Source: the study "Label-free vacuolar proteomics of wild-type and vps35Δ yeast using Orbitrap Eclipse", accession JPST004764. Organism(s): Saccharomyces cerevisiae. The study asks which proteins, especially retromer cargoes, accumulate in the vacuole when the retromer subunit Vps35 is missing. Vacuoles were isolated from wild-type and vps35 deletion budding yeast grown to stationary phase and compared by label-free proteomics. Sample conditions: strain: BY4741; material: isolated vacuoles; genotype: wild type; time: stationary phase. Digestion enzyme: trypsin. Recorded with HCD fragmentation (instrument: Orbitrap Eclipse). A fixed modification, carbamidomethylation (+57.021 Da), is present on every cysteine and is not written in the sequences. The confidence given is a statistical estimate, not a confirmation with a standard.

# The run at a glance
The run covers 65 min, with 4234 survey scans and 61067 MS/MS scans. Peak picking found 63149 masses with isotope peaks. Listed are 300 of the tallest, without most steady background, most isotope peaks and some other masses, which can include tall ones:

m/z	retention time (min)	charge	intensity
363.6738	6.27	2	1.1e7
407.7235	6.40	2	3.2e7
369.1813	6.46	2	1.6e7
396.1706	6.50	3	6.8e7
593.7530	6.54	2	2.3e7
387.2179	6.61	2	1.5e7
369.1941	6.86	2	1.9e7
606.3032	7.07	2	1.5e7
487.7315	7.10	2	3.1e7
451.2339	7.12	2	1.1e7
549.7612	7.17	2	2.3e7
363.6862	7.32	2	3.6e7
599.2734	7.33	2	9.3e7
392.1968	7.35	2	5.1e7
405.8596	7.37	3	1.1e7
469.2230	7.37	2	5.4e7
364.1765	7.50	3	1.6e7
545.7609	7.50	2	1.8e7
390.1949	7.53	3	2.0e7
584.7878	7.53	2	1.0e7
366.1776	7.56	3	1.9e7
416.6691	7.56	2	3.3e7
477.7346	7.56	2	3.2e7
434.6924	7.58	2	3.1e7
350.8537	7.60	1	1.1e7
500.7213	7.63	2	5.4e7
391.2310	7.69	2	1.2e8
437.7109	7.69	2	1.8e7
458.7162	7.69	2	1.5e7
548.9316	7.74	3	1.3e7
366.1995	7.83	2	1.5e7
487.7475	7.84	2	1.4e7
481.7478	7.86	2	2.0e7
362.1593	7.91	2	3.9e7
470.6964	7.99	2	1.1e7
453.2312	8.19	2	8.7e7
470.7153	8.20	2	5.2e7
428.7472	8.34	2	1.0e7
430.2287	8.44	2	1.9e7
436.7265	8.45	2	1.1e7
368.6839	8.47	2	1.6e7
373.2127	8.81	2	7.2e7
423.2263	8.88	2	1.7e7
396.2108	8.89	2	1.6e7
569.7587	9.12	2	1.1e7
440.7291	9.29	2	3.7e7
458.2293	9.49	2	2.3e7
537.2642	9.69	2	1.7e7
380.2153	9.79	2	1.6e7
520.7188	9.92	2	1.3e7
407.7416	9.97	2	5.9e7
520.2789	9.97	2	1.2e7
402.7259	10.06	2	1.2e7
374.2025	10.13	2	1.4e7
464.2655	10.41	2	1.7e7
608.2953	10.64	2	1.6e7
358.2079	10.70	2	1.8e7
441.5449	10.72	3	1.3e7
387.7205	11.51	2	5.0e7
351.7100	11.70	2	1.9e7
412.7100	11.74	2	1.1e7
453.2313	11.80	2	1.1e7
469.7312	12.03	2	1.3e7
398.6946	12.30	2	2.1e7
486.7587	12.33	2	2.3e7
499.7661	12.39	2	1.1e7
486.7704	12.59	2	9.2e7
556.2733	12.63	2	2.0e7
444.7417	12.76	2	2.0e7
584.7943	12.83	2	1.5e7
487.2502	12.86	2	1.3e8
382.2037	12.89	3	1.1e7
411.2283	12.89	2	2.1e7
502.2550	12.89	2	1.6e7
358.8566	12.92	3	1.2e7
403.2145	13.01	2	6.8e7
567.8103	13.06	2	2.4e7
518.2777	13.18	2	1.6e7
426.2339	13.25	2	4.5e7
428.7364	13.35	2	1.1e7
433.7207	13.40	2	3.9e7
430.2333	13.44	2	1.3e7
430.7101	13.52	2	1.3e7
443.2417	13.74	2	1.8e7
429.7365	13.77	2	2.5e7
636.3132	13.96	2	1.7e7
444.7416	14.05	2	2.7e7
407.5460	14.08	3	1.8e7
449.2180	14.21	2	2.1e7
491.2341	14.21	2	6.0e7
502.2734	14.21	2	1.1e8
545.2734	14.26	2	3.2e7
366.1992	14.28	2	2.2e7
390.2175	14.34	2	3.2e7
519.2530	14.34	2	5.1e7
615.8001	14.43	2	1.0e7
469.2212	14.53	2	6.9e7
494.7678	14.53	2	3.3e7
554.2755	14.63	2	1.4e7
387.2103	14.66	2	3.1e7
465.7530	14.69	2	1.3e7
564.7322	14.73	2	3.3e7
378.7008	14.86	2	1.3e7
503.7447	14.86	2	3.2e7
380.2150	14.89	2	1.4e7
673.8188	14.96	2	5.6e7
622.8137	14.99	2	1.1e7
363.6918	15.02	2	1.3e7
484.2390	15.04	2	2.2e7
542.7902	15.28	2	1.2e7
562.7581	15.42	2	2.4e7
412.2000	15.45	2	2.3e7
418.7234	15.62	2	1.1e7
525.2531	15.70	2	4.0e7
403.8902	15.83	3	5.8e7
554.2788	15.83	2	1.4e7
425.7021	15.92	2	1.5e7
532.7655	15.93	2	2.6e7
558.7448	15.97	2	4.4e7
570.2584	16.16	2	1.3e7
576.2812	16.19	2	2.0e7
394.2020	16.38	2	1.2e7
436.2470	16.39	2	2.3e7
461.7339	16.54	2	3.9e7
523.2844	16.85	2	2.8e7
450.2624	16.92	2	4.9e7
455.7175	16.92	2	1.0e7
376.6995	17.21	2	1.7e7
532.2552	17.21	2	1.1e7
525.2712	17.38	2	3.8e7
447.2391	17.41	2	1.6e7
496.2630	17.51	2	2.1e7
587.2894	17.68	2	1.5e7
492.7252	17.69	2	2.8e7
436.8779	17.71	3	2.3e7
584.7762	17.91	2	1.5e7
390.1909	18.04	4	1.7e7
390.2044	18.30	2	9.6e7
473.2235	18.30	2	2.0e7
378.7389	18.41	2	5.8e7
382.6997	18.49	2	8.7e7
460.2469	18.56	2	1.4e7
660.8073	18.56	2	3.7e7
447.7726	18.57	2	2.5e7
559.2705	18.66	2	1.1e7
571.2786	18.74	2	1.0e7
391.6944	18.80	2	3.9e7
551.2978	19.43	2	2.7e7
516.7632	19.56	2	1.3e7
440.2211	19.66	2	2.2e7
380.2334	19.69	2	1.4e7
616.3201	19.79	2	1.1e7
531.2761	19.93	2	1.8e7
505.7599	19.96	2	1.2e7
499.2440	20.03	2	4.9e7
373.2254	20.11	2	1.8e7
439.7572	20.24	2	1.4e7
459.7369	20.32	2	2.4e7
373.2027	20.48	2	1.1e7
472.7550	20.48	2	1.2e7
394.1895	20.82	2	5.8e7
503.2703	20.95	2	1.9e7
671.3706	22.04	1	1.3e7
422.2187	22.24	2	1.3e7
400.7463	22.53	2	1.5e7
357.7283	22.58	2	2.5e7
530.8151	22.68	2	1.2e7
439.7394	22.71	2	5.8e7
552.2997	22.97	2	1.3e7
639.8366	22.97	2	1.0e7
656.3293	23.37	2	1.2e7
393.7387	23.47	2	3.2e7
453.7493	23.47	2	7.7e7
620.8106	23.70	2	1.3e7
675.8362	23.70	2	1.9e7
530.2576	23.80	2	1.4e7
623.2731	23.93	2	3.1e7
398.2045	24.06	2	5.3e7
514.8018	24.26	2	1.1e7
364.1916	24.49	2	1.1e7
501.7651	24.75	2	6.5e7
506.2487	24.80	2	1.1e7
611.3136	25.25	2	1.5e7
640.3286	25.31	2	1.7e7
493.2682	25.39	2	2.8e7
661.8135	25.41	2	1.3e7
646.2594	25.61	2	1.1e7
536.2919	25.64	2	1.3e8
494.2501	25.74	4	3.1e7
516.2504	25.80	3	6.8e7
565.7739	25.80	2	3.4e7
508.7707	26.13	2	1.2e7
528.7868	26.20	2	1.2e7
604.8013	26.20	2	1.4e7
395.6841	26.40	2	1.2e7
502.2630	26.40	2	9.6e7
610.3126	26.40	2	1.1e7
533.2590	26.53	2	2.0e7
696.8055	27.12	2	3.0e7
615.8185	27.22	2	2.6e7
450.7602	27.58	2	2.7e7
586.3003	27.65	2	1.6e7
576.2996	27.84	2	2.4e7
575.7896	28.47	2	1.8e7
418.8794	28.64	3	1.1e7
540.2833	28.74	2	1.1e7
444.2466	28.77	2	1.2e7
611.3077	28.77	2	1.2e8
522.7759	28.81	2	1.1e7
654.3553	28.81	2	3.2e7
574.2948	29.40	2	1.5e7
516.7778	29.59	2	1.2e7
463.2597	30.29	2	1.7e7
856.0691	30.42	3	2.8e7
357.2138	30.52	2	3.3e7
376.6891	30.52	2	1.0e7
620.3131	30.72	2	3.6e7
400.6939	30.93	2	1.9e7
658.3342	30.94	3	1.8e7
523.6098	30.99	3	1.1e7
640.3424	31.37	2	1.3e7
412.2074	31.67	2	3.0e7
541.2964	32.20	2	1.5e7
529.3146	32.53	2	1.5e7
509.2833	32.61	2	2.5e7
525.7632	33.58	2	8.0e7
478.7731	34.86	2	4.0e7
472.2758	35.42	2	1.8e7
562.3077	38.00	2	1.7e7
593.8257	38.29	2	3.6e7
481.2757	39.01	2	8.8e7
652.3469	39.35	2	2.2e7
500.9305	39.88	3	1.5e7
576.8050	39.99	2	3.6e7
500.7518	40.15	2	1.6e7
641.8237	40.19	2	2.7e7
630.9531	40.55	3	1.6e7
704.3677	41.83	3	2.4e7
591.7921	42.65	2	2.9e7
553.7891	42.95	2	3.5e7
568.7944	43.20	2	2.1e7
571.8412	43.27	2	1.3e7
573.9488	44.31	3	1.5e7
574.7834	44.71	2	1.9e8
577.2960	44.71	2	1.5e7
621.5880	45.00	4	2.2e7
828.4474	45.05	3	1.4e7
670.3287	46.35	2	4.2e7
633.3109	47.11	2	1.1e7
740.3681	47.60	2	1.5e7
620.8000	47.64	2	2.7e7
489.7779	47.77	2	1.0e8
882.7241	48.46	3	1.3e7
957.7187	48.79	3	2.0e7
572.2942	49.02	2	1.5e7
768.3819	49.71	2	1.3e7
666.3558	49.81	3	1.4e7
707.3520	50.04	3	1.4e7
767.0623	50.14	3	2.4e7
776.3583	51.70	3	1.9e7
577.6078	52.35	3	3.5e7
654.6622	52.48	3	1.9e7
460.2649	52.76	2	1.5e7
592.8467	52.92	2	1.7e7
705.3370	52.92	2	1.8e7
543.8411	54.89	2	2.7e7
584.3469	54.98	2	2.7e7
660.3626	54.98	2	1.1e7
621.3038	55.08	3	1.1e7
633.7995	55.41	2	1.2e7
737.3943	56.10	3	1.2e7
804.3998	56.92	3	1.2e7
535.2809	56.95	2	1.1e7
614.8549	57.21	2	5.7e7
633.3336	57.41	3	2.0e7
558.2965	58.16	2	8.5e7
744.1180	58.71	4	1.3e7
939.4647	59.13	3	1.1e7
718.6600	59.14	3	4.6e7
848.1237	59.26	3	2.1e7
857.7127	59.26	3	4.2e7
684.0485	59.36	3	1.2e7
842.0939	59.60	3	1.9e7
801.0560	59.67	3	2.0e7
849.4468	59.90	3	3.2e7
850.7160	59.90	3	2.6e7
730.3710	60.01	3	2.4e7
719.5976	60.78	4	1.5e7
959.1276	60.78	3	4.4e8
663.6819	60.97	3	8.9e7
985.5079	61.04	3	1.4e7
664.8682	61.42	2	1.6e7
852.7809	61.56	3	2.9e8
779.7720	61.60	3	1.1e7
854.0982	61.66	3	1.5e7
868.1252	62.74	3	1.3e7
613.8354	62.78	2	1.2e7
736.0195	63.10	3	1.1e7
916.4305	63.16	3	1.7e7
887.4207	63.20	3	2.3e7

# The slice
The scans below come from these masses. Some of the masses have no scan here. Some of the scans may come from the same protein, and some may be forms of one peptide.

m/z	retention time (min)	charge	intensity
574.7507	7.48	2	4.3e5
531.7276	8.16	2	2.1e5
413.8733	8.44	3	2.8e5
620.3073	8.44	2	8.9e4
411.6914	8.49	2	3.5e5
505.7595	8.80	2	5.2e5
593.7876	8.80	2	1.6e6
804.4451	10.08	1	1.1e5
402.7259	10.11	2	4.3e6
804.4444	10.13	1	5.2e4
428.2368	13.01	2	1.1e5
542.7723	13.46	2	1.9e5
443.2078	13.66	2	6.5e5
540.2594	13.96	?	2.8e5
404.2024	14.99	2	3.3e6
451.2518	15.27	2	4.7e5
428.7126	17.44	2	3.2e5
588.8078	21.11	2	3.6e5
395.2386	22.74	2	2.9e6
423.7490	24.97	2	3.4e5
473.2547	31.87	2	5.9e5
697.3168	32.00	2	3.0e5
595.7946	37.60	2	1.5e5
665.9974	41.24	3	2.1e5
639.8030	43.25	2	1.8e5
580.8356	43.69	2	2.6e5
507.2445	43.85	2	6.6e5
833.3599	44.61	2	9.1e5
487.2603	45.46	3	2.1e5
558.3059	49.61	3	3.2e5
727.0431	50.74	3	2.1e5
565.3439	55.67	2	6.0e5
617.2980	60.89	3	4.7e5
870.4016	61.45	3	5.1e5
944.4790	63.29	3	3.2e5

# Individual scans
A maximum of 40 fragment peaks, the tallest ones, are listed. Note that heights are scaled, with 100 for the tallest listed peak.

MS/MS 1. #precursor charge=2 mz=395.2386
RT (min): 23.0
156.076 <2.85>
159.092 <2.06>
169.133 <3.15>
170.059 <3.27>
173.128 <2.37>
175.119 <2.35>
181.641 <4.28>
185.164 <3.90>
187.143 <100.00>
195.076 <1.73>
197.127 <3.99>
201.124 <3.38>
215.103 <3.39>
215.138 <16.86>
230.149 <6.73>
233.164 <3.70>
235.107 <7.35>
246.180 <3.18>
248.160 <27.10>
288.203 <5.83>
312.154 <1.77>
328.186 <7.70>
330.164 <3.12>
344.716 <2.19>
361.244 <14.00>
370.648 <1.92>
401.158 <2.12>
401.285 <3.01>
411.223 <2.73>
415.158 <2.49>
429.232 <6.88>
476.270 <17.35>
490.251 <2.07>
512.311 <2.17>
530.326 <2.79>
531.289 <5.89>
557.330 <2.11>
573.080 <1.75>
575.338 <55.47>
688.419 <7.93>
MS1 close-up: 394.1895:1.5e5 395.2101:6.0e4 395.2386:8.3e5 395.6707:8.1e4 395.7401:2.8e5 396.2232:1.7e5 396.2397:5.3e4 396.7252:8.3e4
Proposed peptide: TLVDITK (tentative); else TIVDLTK (tentative)
Source protein: ATP-dependent molecular chaperone HSC82 (HSC82, P15108) (or a close relative), if the peptide is right
Fragment annotation, assuming the first: 248.160 (y2 +TK), 361.244 (y3 +I), 476.270 (y4 +D), 575.338 (y5 +V), 688.419 (y6 +L), 344.716 (y6^2), 215.138 (b2 +TL), 429.232 (b4 +VD), 230.149 (y2-H2O), 557.330 (y5-H2O), 197.127 (b2-H2O), 411.223 (b4-H2O), 187.143 (a2), 215.103 (internal-VD), 312.154 (internal-DIT-H2O), 328.186 (internal-LVD), 330.164 (internal-DIT)

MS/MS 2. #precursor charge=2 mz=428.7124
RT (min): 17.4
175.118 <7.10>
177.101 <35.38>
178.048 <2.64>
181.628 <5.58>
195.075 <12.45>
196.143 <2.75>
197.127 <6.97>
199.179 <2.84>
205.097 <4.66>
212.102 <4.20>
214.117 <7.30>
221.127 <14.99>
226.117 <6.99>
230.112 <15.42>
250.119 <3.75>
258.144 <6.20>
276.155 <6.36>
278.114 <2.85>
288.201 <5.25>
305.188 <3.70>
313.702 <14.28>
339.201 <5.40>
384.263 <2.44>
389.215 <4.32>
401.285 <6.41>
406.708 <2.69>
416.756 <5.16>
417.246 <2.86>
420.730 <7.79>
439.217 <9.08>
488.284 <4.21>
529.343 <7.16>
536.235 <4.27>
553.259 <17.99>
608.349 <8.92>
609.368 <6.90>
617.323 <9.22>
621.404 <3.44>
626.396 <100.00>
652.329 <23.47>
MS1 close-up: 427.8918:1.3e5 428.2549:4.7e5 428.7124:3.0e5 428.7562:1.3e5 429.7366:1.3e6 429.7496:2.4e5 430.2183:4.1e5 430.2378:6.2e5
Proposed peptide: GFVNYEK (firm)
Source protein: Polyadenylate-binding protein, cytoplasmic and nuclear (PAB1, P04147)
Fragment annotation: 276.155 (y2 +EK), 439.217 (y3 +Y), 553.259 (y4 +N), 652.329 (y5 +V), 205.097 (b2 +GF), 258.144 (y2-H2O), 536.235 (y4-NH3), 177.101 (a2)

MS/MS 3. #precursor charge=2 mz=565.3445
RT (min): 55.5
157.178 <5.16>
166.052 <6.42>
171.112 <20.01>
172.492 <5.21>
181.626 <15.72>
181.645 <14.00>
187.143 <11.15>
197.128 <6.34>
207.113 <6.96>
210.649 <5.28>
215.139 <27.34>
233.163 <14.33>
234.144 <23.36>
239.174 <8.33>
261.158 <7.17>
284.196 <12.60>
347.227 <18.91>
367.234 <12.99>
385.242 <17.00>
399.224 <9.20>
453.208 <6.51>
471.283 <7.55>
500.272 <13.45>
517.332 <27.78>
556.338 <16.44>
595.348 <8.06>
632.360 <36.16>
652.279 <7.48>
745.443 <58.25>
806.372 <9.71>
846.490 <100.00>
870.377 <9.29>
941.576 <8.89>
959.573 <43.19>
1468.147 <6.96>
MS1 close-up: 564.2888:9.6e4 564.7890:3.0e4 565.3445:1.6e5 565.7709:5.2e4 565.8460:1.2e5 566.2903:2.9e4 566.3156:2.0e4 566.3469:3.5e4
Proposed peptide: GLLTLDGIISK (firm)
Source protein: Mitochondrial outer membrane protein OM14 (OM14, P38325)
Fragment annotation: 234.144 (y2 +SK), 347.227 (y3 +I), 517.332 (y5 +GI), 632.360 (y6 +D), 745.443 (y7 +L), 846.490 (y8 +T), 959.573 (y9 +L), 171.112 (b2 +GL), 284.196 (b3 +L), 385.242 (b4 +T), 471.283 (y9-H2O^2), 367.234 (b4-H2O), 595.348 (b6-H2O), 556.338 (precursor-H2O^2), 187.143 (internal-LT-CO), 197.128 (internal-LT-H2O), 215.139 (internal-LT), 399.224 (internal-LDGI)

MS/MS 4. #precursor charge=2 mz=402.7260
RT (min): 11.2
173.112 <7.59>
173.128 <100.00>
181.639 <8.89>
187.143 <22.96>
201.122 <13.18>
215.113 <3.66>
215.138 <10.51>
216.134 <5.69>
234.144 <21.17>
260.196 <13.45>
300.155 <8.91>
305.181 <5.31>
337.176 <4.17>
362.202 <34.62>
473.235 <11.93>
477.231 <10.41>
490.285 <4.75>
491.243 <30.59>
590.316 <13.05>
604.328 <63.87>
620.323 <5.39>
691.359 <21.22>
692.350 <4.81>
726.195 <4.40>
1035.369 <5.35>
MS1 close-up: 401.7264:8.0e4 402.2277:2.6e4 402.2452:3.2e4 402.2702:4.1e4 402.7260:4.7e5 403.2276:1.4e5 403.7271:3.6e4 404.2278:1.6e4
Proposed peptide: SIIEGASK (good)
Source protein: Threonine synthase (THR4, P16120)
Fragment annotation: 234.144 (y2 +SK), 305.181 (y3 +A), 362.202 (y4 +G), 491.243 (y5 +E), 604.328 (y6 +I), 201.122 (b2 +SI), 216.134 (y2-H2O), 473.235 (y5-H2O), 173.128 (a2), 300.155 (internal-IEG)

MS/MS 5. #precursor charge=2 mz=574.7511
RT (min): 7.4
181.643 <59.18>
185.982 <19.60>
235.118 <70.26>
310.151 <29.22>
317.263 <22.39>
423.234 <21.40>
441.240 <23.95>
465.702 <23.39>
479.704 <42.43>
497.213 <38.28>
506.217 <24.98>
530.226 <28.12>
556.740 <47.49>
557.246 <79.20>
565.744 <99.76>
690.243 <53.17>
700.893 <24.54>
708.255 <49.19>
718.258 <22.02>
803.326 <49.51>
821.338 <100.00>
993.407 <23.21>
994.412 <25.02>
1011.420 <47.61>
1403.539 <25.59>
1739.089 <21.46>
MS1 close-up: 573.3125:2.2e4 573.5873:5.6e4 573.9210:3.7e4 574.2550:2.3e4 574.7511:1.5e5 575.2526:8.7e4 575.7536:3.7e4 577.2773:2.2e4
Proposed peptide: HPNDEDIHTA (firm)
Source protein: Argininosuccinate lyase (ARG4, P04076)
Fragment annotation: 441.240 (y4), 1011.420 (y9), 506.217 (y9^2), 235.118 (b2 +HP), 708.255 (b6), 821.338 (b7 +I), 479.704 (b8^2 +H), 530.226 (b9^2 +T), 310.151 (y3-H2O), 423.234 (y4-H2O), 993.407 (y9-H2O), 994.412 (y9-NH3), 497.213 (y9-H2O^2), 690.243 (b6-H2O), 803.326 (b7-H2O), 565.744 (precursor-H2O^2)

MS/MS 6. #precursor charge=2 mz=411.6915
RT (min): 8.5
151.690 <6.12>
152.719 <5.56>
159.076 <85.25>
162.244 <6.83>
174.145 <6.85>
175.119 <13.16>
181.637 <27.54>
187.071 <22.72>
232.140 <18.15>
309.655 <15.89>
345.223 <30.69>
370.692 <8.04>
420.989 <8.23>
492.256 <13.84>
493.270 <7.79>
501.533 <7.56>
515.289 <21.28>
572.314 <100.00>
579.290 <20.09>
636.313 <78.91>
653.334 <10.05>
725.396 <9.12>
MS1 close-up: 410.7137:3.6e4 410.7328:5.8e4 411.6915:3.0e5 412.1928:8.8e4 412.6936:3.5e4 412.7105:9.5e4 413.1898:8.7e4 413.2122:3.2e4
Proposed peptide: DAGSM(+15.99)LGR (firm)
Source protein: Multifunctional protein URA2 (URA2, P07259)
Fragment annotation: 175.119 (y1 +R), 232.140 (y2 +G), 345.223 (y3 +L), 492.256 (y4 +M(+15.99)), 579.290 (y5 +S), 636.313 (y6 +G), 187.071 (b2 +DA), 515.289 (y5-CH4SO), 572.314 (y6-CH4SO), 309.655 (y6-H2O^2), 159.076 (a2)

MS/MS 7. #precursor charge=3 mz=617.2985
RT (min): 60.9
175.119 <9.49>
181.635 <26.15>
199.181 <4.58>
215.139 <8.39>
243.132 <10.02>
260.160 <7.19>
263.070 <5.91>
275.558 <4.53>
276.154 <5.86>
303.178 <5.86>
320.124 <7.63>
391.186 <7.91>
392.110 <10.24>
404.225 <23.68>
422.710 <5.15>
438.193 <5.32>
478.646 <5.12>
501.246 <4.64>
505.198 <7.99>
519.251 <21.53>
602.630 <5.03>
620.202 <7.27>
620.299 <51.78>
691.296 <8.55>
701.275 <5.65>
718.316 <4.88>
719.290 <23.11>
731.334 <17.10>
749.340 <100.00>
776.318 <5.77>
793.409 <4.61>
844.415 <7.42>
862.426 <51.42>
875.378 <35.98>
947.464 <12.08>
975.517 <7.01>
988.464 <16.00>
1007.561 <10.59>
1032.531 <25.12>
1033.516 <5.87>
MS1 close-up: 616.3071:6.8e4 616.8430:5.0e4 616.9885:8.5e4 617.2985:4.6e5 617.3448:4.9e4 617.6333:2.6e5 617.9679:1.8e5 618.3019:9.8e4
Proposed peptide: DM(+15.99)ELDVVGLLETDTQR (firm)
Source protein: Protein CWH43 (CWH43, P25618)
Fragment annotation: 175.119 (y1 +R), 303.178 (y2 +Q), 404.225 (y3 +T), 519.251 (y4 +D), 620.299 (y5 +T), 749.340 (y6 +E), 862.426 (y7 +L), 975.517 (y8 +L), 1032.531 (y9 +G), 263.070 (b2 +DM(+15.99)), 392.110 (b3 +E), 505.198 (b4 +L), 719.290 (b6 +DV), 875.378 (b8 +VG), 988.464 (b9 +L), 501.246 (y4-H2O), 731.334 (y6-H2O), 844.415 (y7-H2O), 422.710 (y7-H2O^2), 701.275 (b6-H2O), 691.296 (a6), 215.139 (internal-EL-CO), 243.132 (internal-EL)

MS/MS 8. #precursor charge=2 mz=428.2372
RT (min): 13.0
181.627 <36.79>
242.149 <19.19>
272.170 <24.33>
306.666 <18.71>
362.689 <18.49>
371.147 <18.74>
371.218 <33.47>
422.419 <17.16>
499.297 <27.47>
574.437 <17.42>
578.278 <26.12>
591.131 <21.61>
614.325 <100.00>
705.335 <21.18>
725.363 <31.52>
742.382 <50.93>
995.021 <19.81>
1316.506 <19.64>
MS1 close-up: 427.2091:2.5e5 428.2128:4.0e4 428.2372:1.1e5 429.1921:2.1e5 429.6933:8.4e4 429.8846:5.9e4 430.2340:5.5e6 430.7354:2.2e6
Proposed peptide: IQDLNPR (firm)
Source protein: DNA damage tolerance protein RHC31 (AOS1, Q06624)
Fragment annotation: 272.170 (y2 +PR), 499.297 (y4 +LN), 614.325 (y5 +D), 742.382 (y6 +Q), 242.149 (b2 +IQ), 362.689 (y6-H2O^2)

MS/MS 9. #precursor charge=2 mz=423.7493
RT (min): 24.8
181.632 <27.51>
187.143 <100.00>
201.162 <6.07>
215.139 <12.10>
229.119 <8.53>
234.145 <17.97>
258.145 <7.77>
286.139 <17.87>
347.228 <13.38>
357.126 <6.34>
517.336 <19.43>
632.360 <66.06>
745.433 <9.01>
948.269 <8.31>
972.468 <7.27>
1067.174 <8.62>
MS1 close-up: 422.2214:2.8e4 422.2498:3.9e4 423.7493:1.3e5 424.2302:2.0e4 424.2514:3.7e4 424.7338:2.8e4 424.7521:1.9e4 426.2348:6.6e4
Compared with scan 3, the neutral mass is about 283.19 Da lighter. Recurring here: that scan's y2, y3, y5 and y6.
Proposed peptide: TLDGIISK (firm)
Source protein: Mitochondrial outer membrane protein OM14 (OM14, P38325)
Fragment annotation: 234.145 (y2 +SK), 347.228 (y3 +I), 517.336 (y5 +GI), 632.360 (y6 +D), 215.139 (b2 +TL), 187.143 (a2), 229.119 (internal-LD), 286.139 (internal-LDG)

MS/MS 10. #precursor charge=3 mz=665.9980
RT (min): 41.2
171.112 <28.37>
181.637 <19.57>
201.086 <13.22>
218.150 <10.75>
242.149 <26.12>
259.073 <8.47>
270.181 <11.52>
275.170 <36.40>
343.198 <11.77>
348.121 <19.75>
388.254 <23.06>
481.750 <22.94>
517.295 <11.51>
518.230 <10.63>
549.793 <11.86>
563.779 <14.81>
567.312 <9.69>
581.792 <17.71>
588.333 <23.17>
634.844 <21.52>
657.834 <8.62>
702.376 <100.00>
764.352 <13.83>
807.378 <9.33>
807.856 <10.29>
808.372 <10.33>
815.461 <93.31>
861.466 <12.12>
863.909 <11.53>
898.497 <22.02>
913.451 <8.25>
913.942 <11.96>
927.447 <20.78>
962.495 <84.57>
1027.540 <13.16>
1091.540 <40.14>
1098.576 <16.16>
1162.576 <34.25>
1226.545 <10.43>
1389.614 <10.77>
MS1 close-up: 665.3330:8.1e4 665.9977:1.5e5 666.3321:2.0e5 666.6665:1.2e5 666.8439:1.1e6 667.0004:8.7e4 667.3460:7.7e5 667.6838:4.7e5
Proposed peptide: GLVISHYTDEYSHYLAK (fair)
Source protein: Multifunctional protein URA2 (URA2, P07259), if the peptide is right
Fragment annotation: 218.150 (y2 +AK), 1226.545 (y10), 1389.614 (y11 +Y), 807.378 (y13^2 +SH), 863.909 (y14^2 +I), 913.451 (y15^2 +V), 171.112 (b2 +GL), 270.181 (b3 +V)

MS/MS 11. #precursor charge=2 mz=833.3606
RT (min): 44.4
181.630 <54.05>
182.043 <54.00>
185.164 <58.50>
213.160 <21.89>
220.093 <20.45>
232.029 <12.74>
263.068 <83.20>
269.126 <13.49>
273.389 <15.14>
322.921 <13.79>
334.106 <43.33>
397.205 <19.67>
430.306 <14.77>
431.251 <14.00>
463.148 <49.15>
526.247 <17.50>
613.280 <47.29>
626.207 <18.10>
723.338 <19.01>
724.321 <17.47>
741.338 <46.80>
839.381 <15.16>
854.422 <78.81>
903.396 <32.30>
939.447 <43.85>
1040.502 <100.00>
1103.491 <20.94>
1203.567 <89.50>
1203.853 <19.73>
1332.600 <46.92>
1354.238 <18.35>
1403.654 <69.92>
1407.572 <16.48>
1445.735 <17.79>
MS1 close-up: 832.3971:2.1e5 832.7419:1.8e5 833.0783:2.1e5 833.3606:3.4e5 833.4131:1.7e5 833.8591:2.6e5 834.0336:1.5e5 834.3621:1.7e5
Proposed peptide: DM(+15.99)AEYWLQSESYK (firm)
Source protein: ATP-dependent permease PDR15 (PDR15, Q04182)
Fragment annotation: 397.205 (y3 +SYK), 526.247 (y4 +E), 613.280 (y5 +S), 741.338 (y6 +Q), 854.422 (y7 +L), 1040.502 (y8 +W), 1203.567 (y9 +Y), 1332.600 (y10 +E), 1403.654 (y11 +A), 263.068 (b2 +DM(+15.99)), 334.106 (b3 +A), 463.148 (b4 +E), 626.207 (b5 +Y), 723.338 (y6-H2O), 724.321 (y6-NH3)

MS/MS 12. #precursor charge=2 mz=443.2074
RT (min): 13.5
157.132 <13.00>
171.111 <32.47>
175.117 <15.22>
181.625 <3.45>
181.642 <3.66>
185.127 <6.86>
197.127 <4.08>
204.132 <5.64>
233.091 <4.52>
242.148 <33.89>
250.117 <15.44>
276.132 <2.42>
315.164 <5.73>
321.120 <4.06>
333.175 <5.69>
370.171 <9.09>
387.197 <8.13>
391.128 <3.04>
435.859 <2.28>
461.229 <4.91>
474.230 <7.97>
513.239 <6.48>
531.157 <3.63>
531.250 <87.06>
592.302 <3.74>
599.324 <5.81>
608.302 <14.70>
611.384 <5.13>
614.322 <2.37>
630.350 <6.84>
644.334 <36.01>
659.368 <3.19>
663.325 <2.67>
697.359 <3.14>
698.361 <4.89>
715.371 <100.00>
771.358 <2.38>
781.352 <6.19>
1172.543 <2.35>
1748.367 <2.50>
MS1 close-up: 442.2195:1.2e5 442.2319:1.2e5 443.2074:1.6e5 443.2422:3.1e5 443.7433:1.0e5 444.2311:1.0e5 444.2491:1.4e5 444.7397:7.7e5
Proposed peptide: unassigned
Several fragments fit a peptide of similar m/z: AVALGSPDR/2 at m/z 443.24, with 171.111 (b2), 175.117 (y1), 242.148 (b3), 387.197 (y3), 474.230 (y4), 531.250 (y5), 644.334 (y6), 715.371 (y7)

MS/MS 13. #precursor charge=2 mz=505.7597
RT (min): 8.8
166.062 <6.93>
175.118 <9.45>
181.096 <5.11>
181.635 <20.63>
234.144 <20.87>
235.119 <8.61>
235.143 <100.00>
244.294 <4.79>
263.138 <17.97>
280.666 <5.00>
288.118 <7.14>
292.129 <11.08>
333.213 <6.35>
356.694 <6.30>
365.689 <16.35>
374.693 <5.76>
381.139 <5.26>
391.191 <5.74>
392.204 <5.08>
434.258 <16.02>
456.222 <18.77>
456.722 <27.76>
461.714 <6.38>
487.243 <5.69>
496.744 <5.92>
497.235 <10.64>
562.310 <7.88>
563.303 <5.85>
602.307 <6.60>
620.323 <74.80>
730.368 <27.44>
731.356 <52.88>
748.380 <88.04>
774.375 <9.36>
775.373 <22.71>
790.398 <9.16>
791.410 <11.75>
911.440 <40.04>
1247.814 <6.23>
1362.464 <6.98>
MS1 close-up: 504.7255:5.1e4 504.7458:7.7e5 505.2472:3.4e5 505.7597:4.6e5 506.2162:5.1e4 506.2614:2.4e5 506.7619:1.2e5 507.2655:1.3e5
Proposed peptide: VYQGETVSK (firm)
Source protein: Transcriptional modulator WTM1 (WTM1, Q12363)
Fragment annotation: 234.144 (y2 +SK), 333.213 (y3 +V), 434.258 (y4 +T), 563.303 (y5 +E), 620.323 (y6 +G), 748.380 (y7 +Q), 374.693 (y7^2), 911.440 (y8 +Y), 456.222 (y8^2), 263.138 (b2 +VY), 391.191 (b3 +Q), 602.307 (y6-H2O), 730.368 (y7-H2O), 731.356 (y7-NH3), 365.689 (y7-H2O^2), 235.143 (a2), 288.118 (internal-GET), 292.129 (internal-YQ)

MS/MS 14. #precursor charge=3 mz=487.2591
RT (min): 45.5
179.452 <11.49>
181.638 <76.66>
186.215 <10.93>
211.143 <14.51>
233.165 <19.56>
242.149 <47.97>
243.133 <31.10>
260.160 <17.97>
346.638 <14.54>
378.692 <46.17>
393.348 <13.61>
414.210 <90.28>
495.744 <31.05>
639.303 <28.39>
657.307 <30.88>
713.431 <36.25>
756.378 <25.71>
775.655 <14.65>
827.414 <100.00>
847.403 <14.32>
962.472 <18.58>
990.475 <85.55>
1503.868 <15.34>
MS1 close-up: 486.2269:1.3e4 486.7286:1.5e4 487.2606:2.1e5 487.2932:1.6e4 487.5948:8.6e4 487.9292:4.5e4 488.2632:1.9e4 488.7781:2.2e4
Proposed peptide: RHSEFVAYPIQL (good)
Source protein: ATP-dependent molecular chaperone HSC82 (HSC82, P15108) (or a close relative)
Fragment annotation: 260.160 (y2 +QL), 657.307 (b5), 756.378 (b6 +V), 378.692 (b6^2), 827.414 (b7 +A), 414.210 (b7^2), 990.475 (b8 +Y), 495.744 (b8^2), 242.149 (y2-H2O), 243.133 (y2-NH3), 639.303 (b5-H2O), 211.143 (internal-PI)

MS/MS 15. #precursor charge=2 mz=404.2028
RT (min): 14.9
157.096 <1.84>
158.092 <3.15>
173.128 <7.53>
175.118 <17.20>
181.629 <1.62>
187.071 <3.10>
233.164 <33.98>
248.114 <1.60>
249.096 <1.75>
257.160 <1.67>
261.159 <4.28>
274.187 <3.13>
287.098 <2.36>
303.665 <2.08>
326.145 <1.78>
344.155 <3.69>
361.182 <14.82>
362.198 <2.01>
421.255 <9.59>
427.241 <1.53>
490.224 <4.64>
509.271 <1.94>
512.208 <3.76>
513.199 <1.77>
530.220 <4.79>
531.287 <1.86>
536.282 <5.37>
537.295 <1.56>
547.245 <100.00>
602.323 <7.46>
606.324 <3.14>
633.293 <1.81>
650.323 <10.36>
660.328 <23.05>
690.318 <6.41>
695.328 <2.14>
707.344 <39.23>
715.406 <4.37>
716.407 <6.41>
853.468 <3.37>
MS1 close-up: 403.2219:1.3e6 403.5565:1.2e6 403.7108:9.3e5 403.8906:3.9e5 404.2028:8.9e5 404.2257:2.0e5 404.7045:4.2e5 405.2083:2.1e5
Proposed peptide: FLGEGER (firm)
Source protein: Protein CWH43 (CWH43, P25618)
Fragment annotation: 175.118 (y1 +R), 361.182 (y3 +GE), 490.224 (y4 +E), 547.245 (y5 +G), 660.328 (y6 +L), 261.159 (b2 +FL), 158.092 (y1-NH3), 344.155 (y3-NH3), 530.220 (y5-NH3), 233.164 (a2), 187.071 (internal-GE)

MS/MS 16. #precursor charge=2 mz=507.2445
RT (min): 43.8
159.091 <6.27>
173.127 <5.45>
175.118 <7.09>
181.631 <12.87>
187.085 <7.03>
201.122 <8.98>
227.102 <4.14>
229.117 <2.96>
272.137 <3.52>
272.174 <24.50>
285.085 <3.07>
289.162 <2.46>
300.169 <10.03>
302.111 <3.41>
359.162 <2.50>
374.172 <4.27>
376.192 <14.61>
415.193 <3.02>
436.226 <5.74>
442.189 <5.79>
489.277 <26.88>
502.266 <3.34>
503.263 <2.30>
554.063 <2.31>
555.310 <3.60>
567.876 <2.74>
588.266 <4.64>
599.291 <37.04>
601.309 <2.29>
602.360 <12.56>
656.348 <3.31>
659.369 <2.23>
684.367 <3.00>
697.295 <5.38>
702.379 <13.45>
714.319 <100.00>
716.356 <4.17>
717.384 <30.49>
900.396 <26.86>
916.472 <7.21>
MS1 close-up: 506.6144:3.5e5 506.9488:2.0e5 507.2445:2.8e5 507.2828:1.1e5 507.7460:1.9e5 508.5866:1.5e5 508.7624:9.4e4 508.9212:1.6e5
Proposed peptide: LWDYFNR (firm)
Source protein: Fatty acid elongase 1 (ELO1, P39540)
Fragment annotation: 175.118 (y1 +R), 289.162 (y2 +N), 436.226 (y3 +F), 599.291 (y4 +Y), 714.319 (y5 +D), 900.396 (y6 +W), 300.169 (b2 +LW), 415.193 (b3 +D), 272.137 (y2-NH3), 697.295 (y5-NH3), 442.189 (y6-NH3^2), 272.174 (a2), 302.111 (internal-WD), 159.091 (immonium W)

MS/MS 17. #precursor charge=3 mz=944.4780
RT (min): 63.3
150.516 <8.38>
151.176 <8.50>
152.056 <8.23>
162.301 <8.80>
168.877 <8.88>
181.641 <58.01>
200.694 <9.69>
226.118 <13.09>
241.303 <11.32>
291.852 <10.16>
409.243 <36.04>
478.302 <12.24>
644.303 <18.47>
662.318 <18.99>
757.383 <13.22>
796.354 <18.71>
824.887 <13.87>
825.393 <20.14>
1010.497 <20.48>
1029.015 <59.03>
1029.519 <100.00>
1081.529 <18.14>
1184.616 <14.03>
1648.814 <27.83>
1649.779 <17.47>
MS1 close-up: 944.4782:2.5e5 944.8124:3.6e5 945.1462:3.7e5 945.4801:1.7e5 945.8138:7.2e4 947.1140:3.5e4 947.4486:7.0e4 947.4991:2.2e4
Proposed peptide: ATDGGLFIPPTIPQVDQATLFNDWSK (tentative)
Source protein: Threonine synthase (THR4, P16120), if the peptide is right
Fragment annotation: 796.354 (y6), 1010.497 (y8 +TL), 1081.529 (y9 +A), 1648.814 (y14), 824.887 (y14^2), 1029.015 (y18^2), 662.318 (b7), 644.303 (b7-H2O), 757.383 (b8-H2O), 409.243 (internal-IPPT), 825.393 (y14^2 13C), 1029.519 (y18^2 13C)

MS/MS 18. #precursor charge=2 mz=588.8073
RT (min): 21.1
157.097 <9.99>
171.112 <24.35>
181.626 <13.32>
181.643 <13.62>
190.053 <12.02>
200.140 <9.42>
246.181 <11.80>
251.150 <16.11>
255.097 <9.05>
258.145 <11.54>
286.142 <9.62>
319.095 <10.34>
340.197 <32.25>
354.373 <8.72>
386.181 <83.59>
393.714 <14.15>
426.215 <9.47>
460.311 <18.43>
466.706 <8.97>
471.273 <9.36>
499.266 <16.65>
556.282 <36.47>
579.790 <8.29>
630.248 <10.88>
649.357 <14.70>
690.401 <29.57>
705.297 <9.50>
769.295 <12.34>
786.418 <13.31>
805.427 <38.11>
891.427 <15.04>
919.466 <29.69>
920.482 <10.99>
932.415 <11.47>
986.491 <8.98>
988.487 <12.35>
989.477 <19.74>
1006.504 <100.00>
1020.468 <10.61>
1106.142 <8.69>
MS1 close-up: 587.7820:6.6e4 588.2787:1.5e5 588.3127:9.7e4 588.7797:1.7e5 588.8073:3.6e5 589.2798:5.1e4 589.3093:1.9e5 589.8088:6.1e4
Proposed peptide: GISNDTETIVK (firm)
Source protein: Transcriptional modulator WTM1 (WTM1, Q12363)
Fragment annotation: 246.181 (y2 +VK), 460.311 (y4 +TI), 690.401 (y6 +TE), 805.427 (y7 +D), 919.466 (y8 +N), 1006.504 (y9 +S), 171.112 (b2 +GI), 258.145 (b3 +S), 988.487 (y9-H2O), 989.477 (y9-NH3)

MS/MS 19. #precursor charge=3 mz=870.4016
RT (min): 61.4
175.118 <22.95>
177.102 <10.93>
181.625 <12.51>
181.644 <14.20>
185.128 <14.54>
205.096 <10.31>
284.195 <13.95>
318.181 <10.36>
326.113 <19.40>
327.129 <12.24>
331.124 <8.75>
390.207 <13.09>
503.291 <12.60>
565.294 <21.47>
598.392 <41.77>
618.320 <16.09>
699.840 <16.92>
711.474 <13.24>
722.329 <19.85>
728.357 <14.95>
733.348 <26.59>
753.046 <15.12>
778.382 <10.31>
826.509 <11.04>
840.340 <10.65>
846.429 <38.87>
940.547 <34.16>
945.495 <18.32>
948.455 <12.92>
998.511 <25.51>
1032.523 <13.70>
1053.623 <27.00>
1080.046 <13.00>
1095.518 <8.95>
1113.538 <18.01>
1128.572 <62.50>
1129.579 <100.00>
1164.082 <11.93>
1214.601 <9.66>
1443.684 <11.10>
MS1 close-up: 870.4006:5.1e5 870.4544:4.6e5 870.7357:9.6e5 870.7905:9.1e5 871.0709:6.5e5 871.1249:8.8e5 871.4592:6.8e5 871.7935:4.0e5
Proposed peptide: EDYDGLFISNGPGDPSVLDDLSQR (firm)
Source protein: Multifunctional protein URA2 (URA2, P07259)
Fragment annotation: 175.118 (y1 +R), 390.207 (y3 +SQ), 503.291 (y4 +L), 618.320 (y5 +D), 733.348 (y6 +D), 846.429 (y7 +L), 945.495 (y8 +V), 1032.523 (y9 +S), 1129.579 (y10 +P), 565.294 (y10^2), 699.840 (y13^2 +PGD), 728.357 (y14^2 +G), 840.340 (b7), 318.181 (internal-GLF), 327.129 (internal-GPGD)

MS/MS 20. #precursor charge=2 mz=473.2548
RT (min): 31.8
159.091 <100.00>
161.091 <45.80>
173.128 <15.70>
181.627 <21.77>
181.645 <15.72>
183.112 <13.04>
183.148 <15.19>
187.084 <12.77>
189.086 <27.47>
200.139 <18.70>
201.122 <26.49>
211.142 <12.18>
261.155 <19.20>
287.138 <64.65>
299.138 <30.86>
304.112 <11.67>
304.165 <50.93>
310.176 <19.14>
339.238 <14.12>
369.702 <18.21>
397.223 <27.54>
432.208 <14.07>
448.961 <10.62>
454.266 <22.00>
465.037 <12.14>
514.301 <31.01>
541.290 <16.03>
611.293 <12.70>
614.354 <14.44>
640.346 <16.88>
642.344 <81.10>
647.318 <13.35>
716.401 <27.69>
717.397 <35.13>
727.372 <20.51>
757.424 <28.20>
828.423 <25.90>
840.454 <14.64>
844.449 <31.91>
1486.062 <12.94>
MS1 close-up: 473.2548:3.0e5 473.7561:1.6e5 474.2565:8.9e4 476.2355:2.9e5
Proposed peptide: TSDKPIWV (firm)
Source protein: Transcriptional modulator WTM1 (WTM1, Q12363)
Fragment annotation: 304.165 (y2 +WV), 514.301 (y4 +PI), 757.424 (y6 +DK), 844.449 (y7 +S), 189.086 (b2 +TS), 304.112 (b3 +D), 432.208 (b4 +K), 642.344 (b6 +PI), 828.423 (b7 +W), 161.091 (a2), 183.148 (internal-PI-CO), 211.142 (internal-PI), 339.238 (internal-KPI), 397.223 (internal-PIW), 454.266 (internal-DKPI), 159.091 (immonium W)

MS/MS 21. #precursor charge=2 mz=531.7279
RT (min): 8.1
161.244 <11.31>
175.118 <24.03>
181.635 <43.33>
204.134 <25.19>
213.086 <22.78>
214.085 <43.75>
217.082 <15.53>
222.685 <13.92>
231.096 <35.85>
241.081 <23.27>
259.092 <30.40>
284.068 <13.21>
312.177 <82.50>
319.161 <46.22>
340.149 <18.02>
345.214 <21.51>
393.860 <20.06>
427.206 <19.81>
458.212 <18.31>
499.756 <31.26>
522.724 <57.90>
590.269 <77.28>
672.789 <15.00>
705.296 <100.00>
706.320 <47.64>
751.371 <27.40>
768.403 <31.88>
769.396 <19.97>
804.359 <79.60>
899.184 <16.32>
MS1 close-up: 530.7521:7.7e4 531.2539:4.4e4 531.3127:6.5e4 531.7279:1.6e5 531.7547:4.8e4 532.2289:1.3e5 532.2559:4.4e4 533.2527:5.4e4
Proposed peptide: EEVDYDHR (firm)
Source protein: Multifunctional protein URA2 (URA2, P07259)
Fragment annotation: 175.118 (y1 +R), 312.177 (y2 +H), 427.206 (y3 +D), 590.269 (y4 +Y), 705.296 (y5 +D), 804.359 (y6 +V), 259.092 (b2 +EE), 241.081 (b2-H2O), 340.149 (b3-H2O), 231.096 (a2), 522.724 (precursor-H2O^2)

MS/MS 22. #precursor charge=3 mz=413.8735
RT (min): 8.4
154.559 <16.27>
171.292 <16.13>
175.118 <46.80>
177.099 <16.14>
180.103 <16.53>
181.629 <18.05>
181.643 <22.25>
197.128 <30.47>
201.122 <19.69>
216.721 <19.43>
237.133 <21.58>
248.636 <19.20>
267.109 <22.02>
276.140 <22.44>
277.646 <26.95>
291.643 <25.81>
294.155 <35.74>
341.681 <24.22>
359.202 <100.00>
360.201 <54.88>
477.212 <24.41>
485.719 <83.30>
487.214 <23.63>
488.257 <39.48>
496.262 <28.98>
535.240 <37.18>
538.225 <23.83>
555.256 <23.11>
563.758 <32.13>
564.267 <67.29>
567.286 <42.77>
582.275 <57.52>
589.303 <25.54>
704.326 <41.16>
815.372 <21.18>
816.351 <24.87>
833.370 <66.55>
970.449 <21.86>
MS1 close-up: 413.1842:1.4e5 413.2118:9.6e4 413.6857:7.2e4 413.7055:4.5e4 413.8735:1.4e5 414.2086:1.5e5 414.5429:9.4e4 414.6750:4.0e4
Proposed peptide: LGVHEDTQNRA (firm)
Source protein: ATP-dependent molecular chaperone HSC82 (HSC82, P15108) (or a close relative)
Fragment annotation: 360.201 (y3 +NRA), 488.257 (y4 +Q), 589.303 (y5 +T), 704.326 (y6 +D), 833.370 (y7 +E), 970.449 (y8 +H), 485.719 (y8^2), 563.758 (y10^2 +GV), 815.372 (y7-H2O), 816.351 (y7-NH3), 477.212 (y8-NH3^2), 555.256 (y10-NH3^2), 294.155 (internal-GVH)

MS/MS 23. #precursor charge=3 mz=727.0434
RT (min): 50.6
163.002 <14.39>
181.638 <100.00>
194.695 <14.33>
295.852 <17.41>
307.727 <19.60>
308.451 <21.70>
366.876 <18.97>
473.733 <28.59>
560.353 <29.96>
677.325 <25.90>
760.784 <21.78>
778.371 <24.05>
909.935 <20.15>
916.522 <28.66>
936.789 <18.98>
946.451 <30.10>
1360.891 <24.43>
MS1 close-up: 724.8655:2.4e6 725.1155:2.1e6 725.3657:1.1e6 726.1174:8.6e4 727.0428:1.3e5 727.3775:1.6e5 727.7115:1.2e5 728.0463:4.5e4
Proposed peptide: VPIHIVQELM(+15.99)GPATSYASIH (good)
Source protein: Transcriptional modulator WTM1 (WTM1, Q12363)
Fragment annotation: 677.325 (y6), 778.371 (y7 +T), 946.451 (y9 +PA), 473.733 (y9^2), 560.353 (b5), 916.522 (b8 +VQE)

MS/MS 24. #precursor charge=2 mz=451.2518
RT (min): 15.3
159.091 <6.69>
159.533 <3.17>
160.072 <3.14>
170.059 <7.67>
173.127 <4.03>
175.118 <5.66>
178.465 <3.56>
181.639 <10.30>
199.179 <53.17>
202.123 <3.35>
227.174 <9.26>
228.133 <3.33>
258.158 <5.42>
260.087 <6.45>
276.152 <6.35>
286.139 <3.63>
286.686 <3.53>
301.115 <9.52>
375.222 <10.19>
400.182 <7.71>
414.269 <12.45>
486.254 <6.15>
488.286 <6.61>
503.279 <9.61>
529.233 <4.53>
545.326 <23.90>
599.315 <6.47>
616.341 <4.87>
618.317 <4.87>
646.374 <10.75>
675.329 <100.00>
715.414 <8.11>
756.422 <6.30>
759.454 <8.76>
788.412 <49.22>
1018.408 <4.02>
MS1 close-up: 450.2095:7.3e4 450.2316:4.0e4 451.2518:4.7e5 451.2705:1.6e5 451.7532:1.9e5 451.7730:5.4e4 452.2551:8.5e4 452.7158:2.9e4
Proposed peptide: ILGDQVEK (firm)
Source protein: ATP-dependent molecular chaperone HSC82 (HSC82, P15108) (or a close relative)
Fragment annotation: 276.152 (y2 +EK), 375.222 (y3 +V), 503.279 (y4 +Q), 675.329 (y6 +GD), 788.412 (y7 +L), 227.174 (b2 +IL), 486.254 (y4-NH3), 199.179 (a2), 228.133 (internal-QV), 286.139 (internal-LGD), 301.115 (internal-GDQ), 400.182 (internal-GDQV)

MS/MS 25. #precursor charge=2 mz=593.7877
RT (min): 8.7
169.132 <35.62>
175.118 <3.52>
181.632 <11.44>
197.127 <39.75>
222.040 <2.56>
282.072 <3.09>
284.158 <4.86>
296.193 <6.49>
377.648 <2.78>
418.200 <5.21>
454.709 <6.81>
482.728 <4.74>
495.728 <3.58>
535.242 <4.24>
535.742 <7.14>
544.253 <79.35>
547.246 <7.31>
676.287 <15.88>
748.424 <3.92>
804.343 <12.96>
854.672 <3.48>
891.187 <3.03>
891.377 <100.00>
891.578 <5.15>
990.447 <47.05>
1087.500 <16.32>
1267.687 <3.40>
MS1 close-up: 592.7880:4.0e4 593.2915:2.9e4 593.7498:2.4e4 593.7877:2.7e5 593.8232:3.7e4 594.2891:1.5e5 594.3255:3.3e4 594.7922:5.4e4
Proposed peptide: no reliable match

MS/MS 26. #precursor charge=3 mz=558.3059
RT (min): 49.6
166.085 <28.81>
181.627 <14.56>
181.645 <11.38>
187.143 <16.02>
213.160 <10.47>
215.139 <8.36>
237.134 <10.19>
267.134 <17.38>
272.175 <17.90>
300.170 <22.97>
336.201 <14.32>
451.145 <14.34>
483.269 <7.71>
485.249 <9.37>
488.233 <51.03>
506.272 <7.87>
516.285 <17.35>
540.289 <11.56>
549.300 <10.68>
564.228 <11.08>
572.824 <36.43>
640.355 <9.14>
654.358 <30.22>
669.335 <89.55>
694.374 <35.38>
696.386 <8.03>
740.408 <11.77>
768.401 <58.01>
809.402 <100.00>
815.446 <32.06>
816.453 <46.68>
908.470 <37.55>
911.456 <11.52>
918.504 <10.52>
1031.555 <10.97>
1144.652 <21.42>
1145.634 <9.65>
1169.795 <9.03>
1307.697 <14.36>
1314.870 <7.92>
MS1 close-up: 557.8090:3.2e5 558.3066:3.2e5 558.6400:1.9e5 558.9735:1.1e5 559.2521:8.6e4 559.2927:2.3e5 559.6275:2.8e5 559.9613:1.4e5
Proposed peptide: VILHERPDAIYVTF (good)
Source protein: Multifunctional protein URA2 (URA2, P07259)
Fragment annotation: 166.085 (y1 +F), 267.134 (y2 +T), 213.160 (b2 +VI), 1031.555 (b9), 516.285 (b9^2), 1144.652 (b10 +I), 572.824 (b10^2), 1307.697 (b11 +Y), 654.358 (b11^2)

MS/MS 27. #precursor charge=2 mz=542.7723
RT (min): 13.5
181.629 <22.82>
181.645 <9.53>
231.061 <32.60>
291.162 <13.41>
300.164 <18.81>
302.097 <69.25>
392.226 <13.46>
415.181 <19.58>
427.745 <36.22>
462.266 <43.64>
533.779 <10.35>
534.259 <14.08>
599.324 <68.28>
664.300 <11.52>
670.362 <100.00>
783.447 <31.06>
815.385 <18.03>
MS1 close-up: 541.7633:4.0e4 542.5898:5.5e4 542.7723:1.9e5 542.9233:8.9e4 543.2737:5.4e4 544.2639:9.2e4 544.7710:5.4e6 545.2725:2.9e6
Proposed peptide: DDALAHSSIR (firm)
Source protein: Cysteine desulfurase, mitochondrial (NFS1, P25374)
Fragment annotation: 462.266 (y4), 599.324 (y5 +H), 300.164 (y5^2), 670.362 (y6 +A), 783.447 (y7 +L), 392.226 (y7^2), 427.745 (y8^2 +A), 231.061 (b2 +DD), 302.097 (b3 +A), 415.181 (b4 +L), 291.162 (y5-H2O^2), 534.259 (precursor-NH3^2)

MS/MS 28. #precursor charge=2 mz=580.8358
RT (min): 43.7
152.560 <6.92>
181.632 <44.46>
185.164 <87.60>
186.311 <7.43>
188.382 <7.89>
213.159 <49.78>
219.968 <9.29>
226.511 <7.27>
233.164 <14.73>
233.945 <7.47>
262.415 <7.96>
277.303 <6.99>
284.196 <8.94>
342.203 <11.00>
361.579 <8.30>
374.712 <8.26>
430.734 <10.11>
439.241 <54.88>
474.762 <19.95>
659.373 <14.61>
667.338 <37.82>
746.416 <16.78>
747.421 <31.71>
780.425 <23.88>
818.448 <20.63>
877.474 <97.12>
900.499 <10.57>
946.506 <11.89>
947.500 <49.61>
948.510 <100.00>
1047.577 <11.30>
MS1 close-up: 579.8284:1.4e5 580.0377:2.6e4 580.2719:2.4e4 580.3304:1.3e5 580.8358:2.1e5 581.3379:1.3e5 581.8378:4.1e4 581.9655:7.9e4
Proposed peptide: IVAPLTDRYI (firm)
Source protein: Protein YOP1 (YOP1, Q12402)
Fragment annotation: 667.338 (y5), 780.425 (y6 +L), 877.474 (y7 +P), 439.241 (y7^2), 948.510 (y8 +A), 474.762 (y8^2), 1047.577 (y9 +V), 213.159 (b2 +IV), 284.196 (b3 +A), 185.164 (a2)

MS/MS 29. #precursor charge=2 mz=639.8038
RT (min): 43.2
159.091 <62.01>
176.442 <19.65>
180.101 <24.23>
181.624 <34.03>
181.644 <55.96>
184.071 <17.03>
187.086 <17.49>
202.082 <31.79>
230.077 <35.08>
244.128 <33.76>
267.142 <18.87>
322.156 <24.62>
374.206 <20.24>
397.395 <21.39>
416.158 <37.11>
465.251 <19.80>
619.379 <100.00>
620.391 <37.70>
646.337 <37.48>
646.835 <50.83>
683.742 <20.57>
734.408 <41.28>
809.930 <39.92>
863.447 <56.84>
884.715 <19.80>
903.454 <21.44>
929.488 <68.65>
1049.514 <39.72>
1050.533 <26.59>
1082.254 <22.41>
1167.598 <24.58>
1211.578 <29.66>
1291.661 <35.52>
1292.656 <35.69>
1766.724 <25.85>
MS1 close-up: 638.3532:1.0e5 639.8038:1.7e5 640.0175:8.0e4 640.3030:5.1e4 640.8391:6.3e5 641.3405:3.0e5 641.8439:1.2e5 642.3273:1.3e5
Proposed peptide: NDWEDPLYVK (fair)
Source protein: ATP-dependent molecular chaperone HSC82 (HSC82, P15108) (or a close relative), if the peptide is right
Fragment annotation: 619.379 (y5), 734.408 (y6 +D), 863.447 (y7 +E), 1049.514 (y8 +W), 230.077 (b2 +ND), 416.158 (b3 +W), 202.082 (a2), 374.206 (internal-PLY), 159.091 (immonium W)

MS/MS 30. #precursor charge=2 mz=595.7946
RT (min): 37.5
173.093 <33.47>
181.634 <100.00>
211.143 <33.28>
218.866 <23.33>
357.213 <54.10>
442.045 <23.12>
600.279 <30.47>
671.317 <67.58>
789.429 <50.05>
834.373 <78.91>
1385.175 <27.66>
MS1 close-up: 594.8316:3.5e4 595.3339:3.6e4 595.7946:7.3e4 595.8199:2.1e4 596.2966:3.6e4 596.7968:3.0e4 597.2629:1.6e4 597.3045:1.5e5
Proposed peptide: HSEFVAYPIQ (good)
Source protein: ATP-dependent molecular chaperone HSC82 (HSC82, P15108) (or a close relative)
Fragment annotation: 357.213 (y3 +PIQ), 600.279 (b5), 671.317 (b6 +A), 834.373 (b7 +Y), 211.143 (internal-PI)

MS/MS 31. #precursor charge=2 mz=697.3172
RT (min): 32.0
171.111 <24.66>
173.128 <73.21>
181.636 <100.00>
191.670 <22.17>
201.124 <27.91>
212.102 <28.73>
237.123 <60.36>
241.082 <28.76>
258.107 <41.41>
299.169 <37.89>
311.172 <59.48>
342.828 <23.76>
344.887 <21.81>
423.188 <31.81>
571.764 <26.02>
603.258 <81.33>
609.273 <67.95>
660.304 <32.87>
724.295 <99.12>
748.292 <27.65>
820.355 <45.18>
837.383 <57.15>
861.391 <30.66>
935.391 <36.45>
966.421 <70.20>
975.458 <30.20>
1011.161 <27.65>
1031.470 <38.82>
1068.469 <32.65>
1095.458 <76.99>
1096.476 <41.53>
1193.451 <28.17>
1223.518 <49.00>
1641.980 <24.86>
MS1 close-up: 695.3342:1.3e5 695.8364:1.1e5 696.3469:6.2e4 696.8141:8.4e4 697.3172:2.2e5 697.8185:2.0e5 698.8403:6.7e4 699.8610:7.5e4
Proposed peptide: AVQEELDWM(+15.99)EK (firm)
Source protein: ATP-dependent permease PDR15 (PDR15, Q04182)
Fragment annotation: 423.188 (y3 +M(+15.99)EK), 609.273 (y4 +W), 724.295 (y5 +D), 837.383 (y6 +L), 966.421 (y7 +E), 1095.458 (y8 +E), 1223.518 (y9 +Q), 171.111 (b2 +AV), 299.169 (b3 +Q), 820.355 (y6-NH3), 603.258 (y9-H2O^2), 258.107 (internal-QE)

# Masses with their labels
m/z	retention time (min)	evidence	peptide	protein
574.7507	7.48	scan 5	HPNDEDIHTA	ARG4
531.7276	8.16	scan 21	EEVDYDHR	URA2
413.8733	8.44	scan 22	LGVHEDTQNRA	HSC82 (or a close relative)
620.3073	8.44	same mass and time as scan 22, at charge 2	LGVHEDTQNRA	HSC82 (or a close relative)
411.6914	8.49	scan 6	DAGSM(+15.99)LGR	URA2
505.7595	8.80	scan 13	VYQGETVSK	WTM1
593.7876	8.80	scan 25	unknown	-
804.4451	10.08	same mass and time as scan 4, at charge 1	SIIEGASK	THR4
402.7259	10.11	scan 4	SIIEGASK	THR4
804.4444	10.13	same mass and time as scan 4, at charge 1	SIIEGASK	THR4
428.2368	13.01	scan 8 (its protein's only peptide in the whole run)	IQDLNPR	AOS1 (rests on one peptide)
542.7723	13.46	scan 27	DDALAHSSIR	NFS1
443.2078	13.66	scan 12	unknown	-
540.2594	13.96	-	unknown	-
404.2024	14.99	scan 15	FLGEGER	CWH43
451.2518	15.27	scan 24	ILGDQVEK	HSC82 (or a close relative)
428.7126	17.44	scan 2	GFVNYEK	PAB1
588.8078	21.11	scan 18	GISNDTETIVK	WTM1
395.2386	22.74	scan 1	TLVDITK (only a guess)	HSC82 (or a close relative), if the peptide is right
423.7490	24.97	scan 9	TLDGIISK	OM14
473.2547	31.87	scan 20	TSDKPIWV	WTM1
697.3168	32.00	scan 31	AVQEELDWM(+15.99)EK	PDR15
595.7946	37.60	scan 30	HSEFVAYPIQ	HSC82 (or a close relative)
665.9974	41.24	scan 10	GLVISHYTDEYSHYLAK (uncertain)	URA2, if the peptide is right
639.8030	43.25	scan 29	NDWEDPLYVK (uncertain)	HSC82 (or a close relative), if the peptide is right
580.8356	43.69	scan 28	IVAPLTDRYI	YOP1
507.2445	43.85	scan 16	LWDYFNR	ELO1
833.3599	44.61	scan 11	DM(+15.99)AEYWLQSESYK	PDR15
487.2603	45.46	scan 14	RHSEFVAYPIQL	HSC82 (or a close relative)
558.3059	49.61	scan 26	VILHERPDAIYVTF	URA2
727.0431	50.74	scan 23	VPIHIVQELM(+15.99)GPATSYASIH	WTM1
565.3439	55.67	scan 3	GLLTLDGIISK	OM14
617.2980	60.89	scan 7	DM(+15.99)ELDVVGLLETDTQR	CWH43
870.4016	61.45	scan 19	EDYDGLFISNGPGDPSVLDDLSQR	URA2
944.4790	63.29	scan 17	ATDGGLFIPPTIPQVDQATLFNDWSK (uncertain)	THR4, if the peptide is right

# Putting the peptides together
- Scans 3 and 9: 2 peptides of Mitochondrial outer membrane protein OM14 (OM14, P38325). These scans cover residues 115-125 of its 134 residues.
- Scans 6, 19, 21 and 26: 4 peptides of Multifunctional protein URA2 (URA2, P07259). These scans cover residues 153-160, 263-286, 508-521 and 2181-2188 of its 2214 residues. Scan 10 may belong here too.
- Scans 7 and 15: 2 peptides of Protein CWH43 (CWH43, P25618). These scans cover residues 709-724 and 933-939 of its 953 residues.
- Scans 11 and 31: 2 peptides of ATP-dependent permease PDR15 (PDR15, Q04182). These scans cover residues 456-468 and 1168-1178 of its 1529 residues.
- Scans 13, 18, 20 and 23: 4 peptides of Transcriptional modulator WTM1 (WTM1, Q12363). These scans cover residues 102-110, 140-159, 180-190 and 253-260 of its 437 residues.
- Scans 14, 22, 24 and 30: 4 peptides of ATP-dependent molecular chaperone HSC82 (HSC82, P15108). These scans cover residues 196-207, 423-433 and 553-560 of its 705 residues. Each could also come from a close relative. Scans 1 and 29 may belong here too.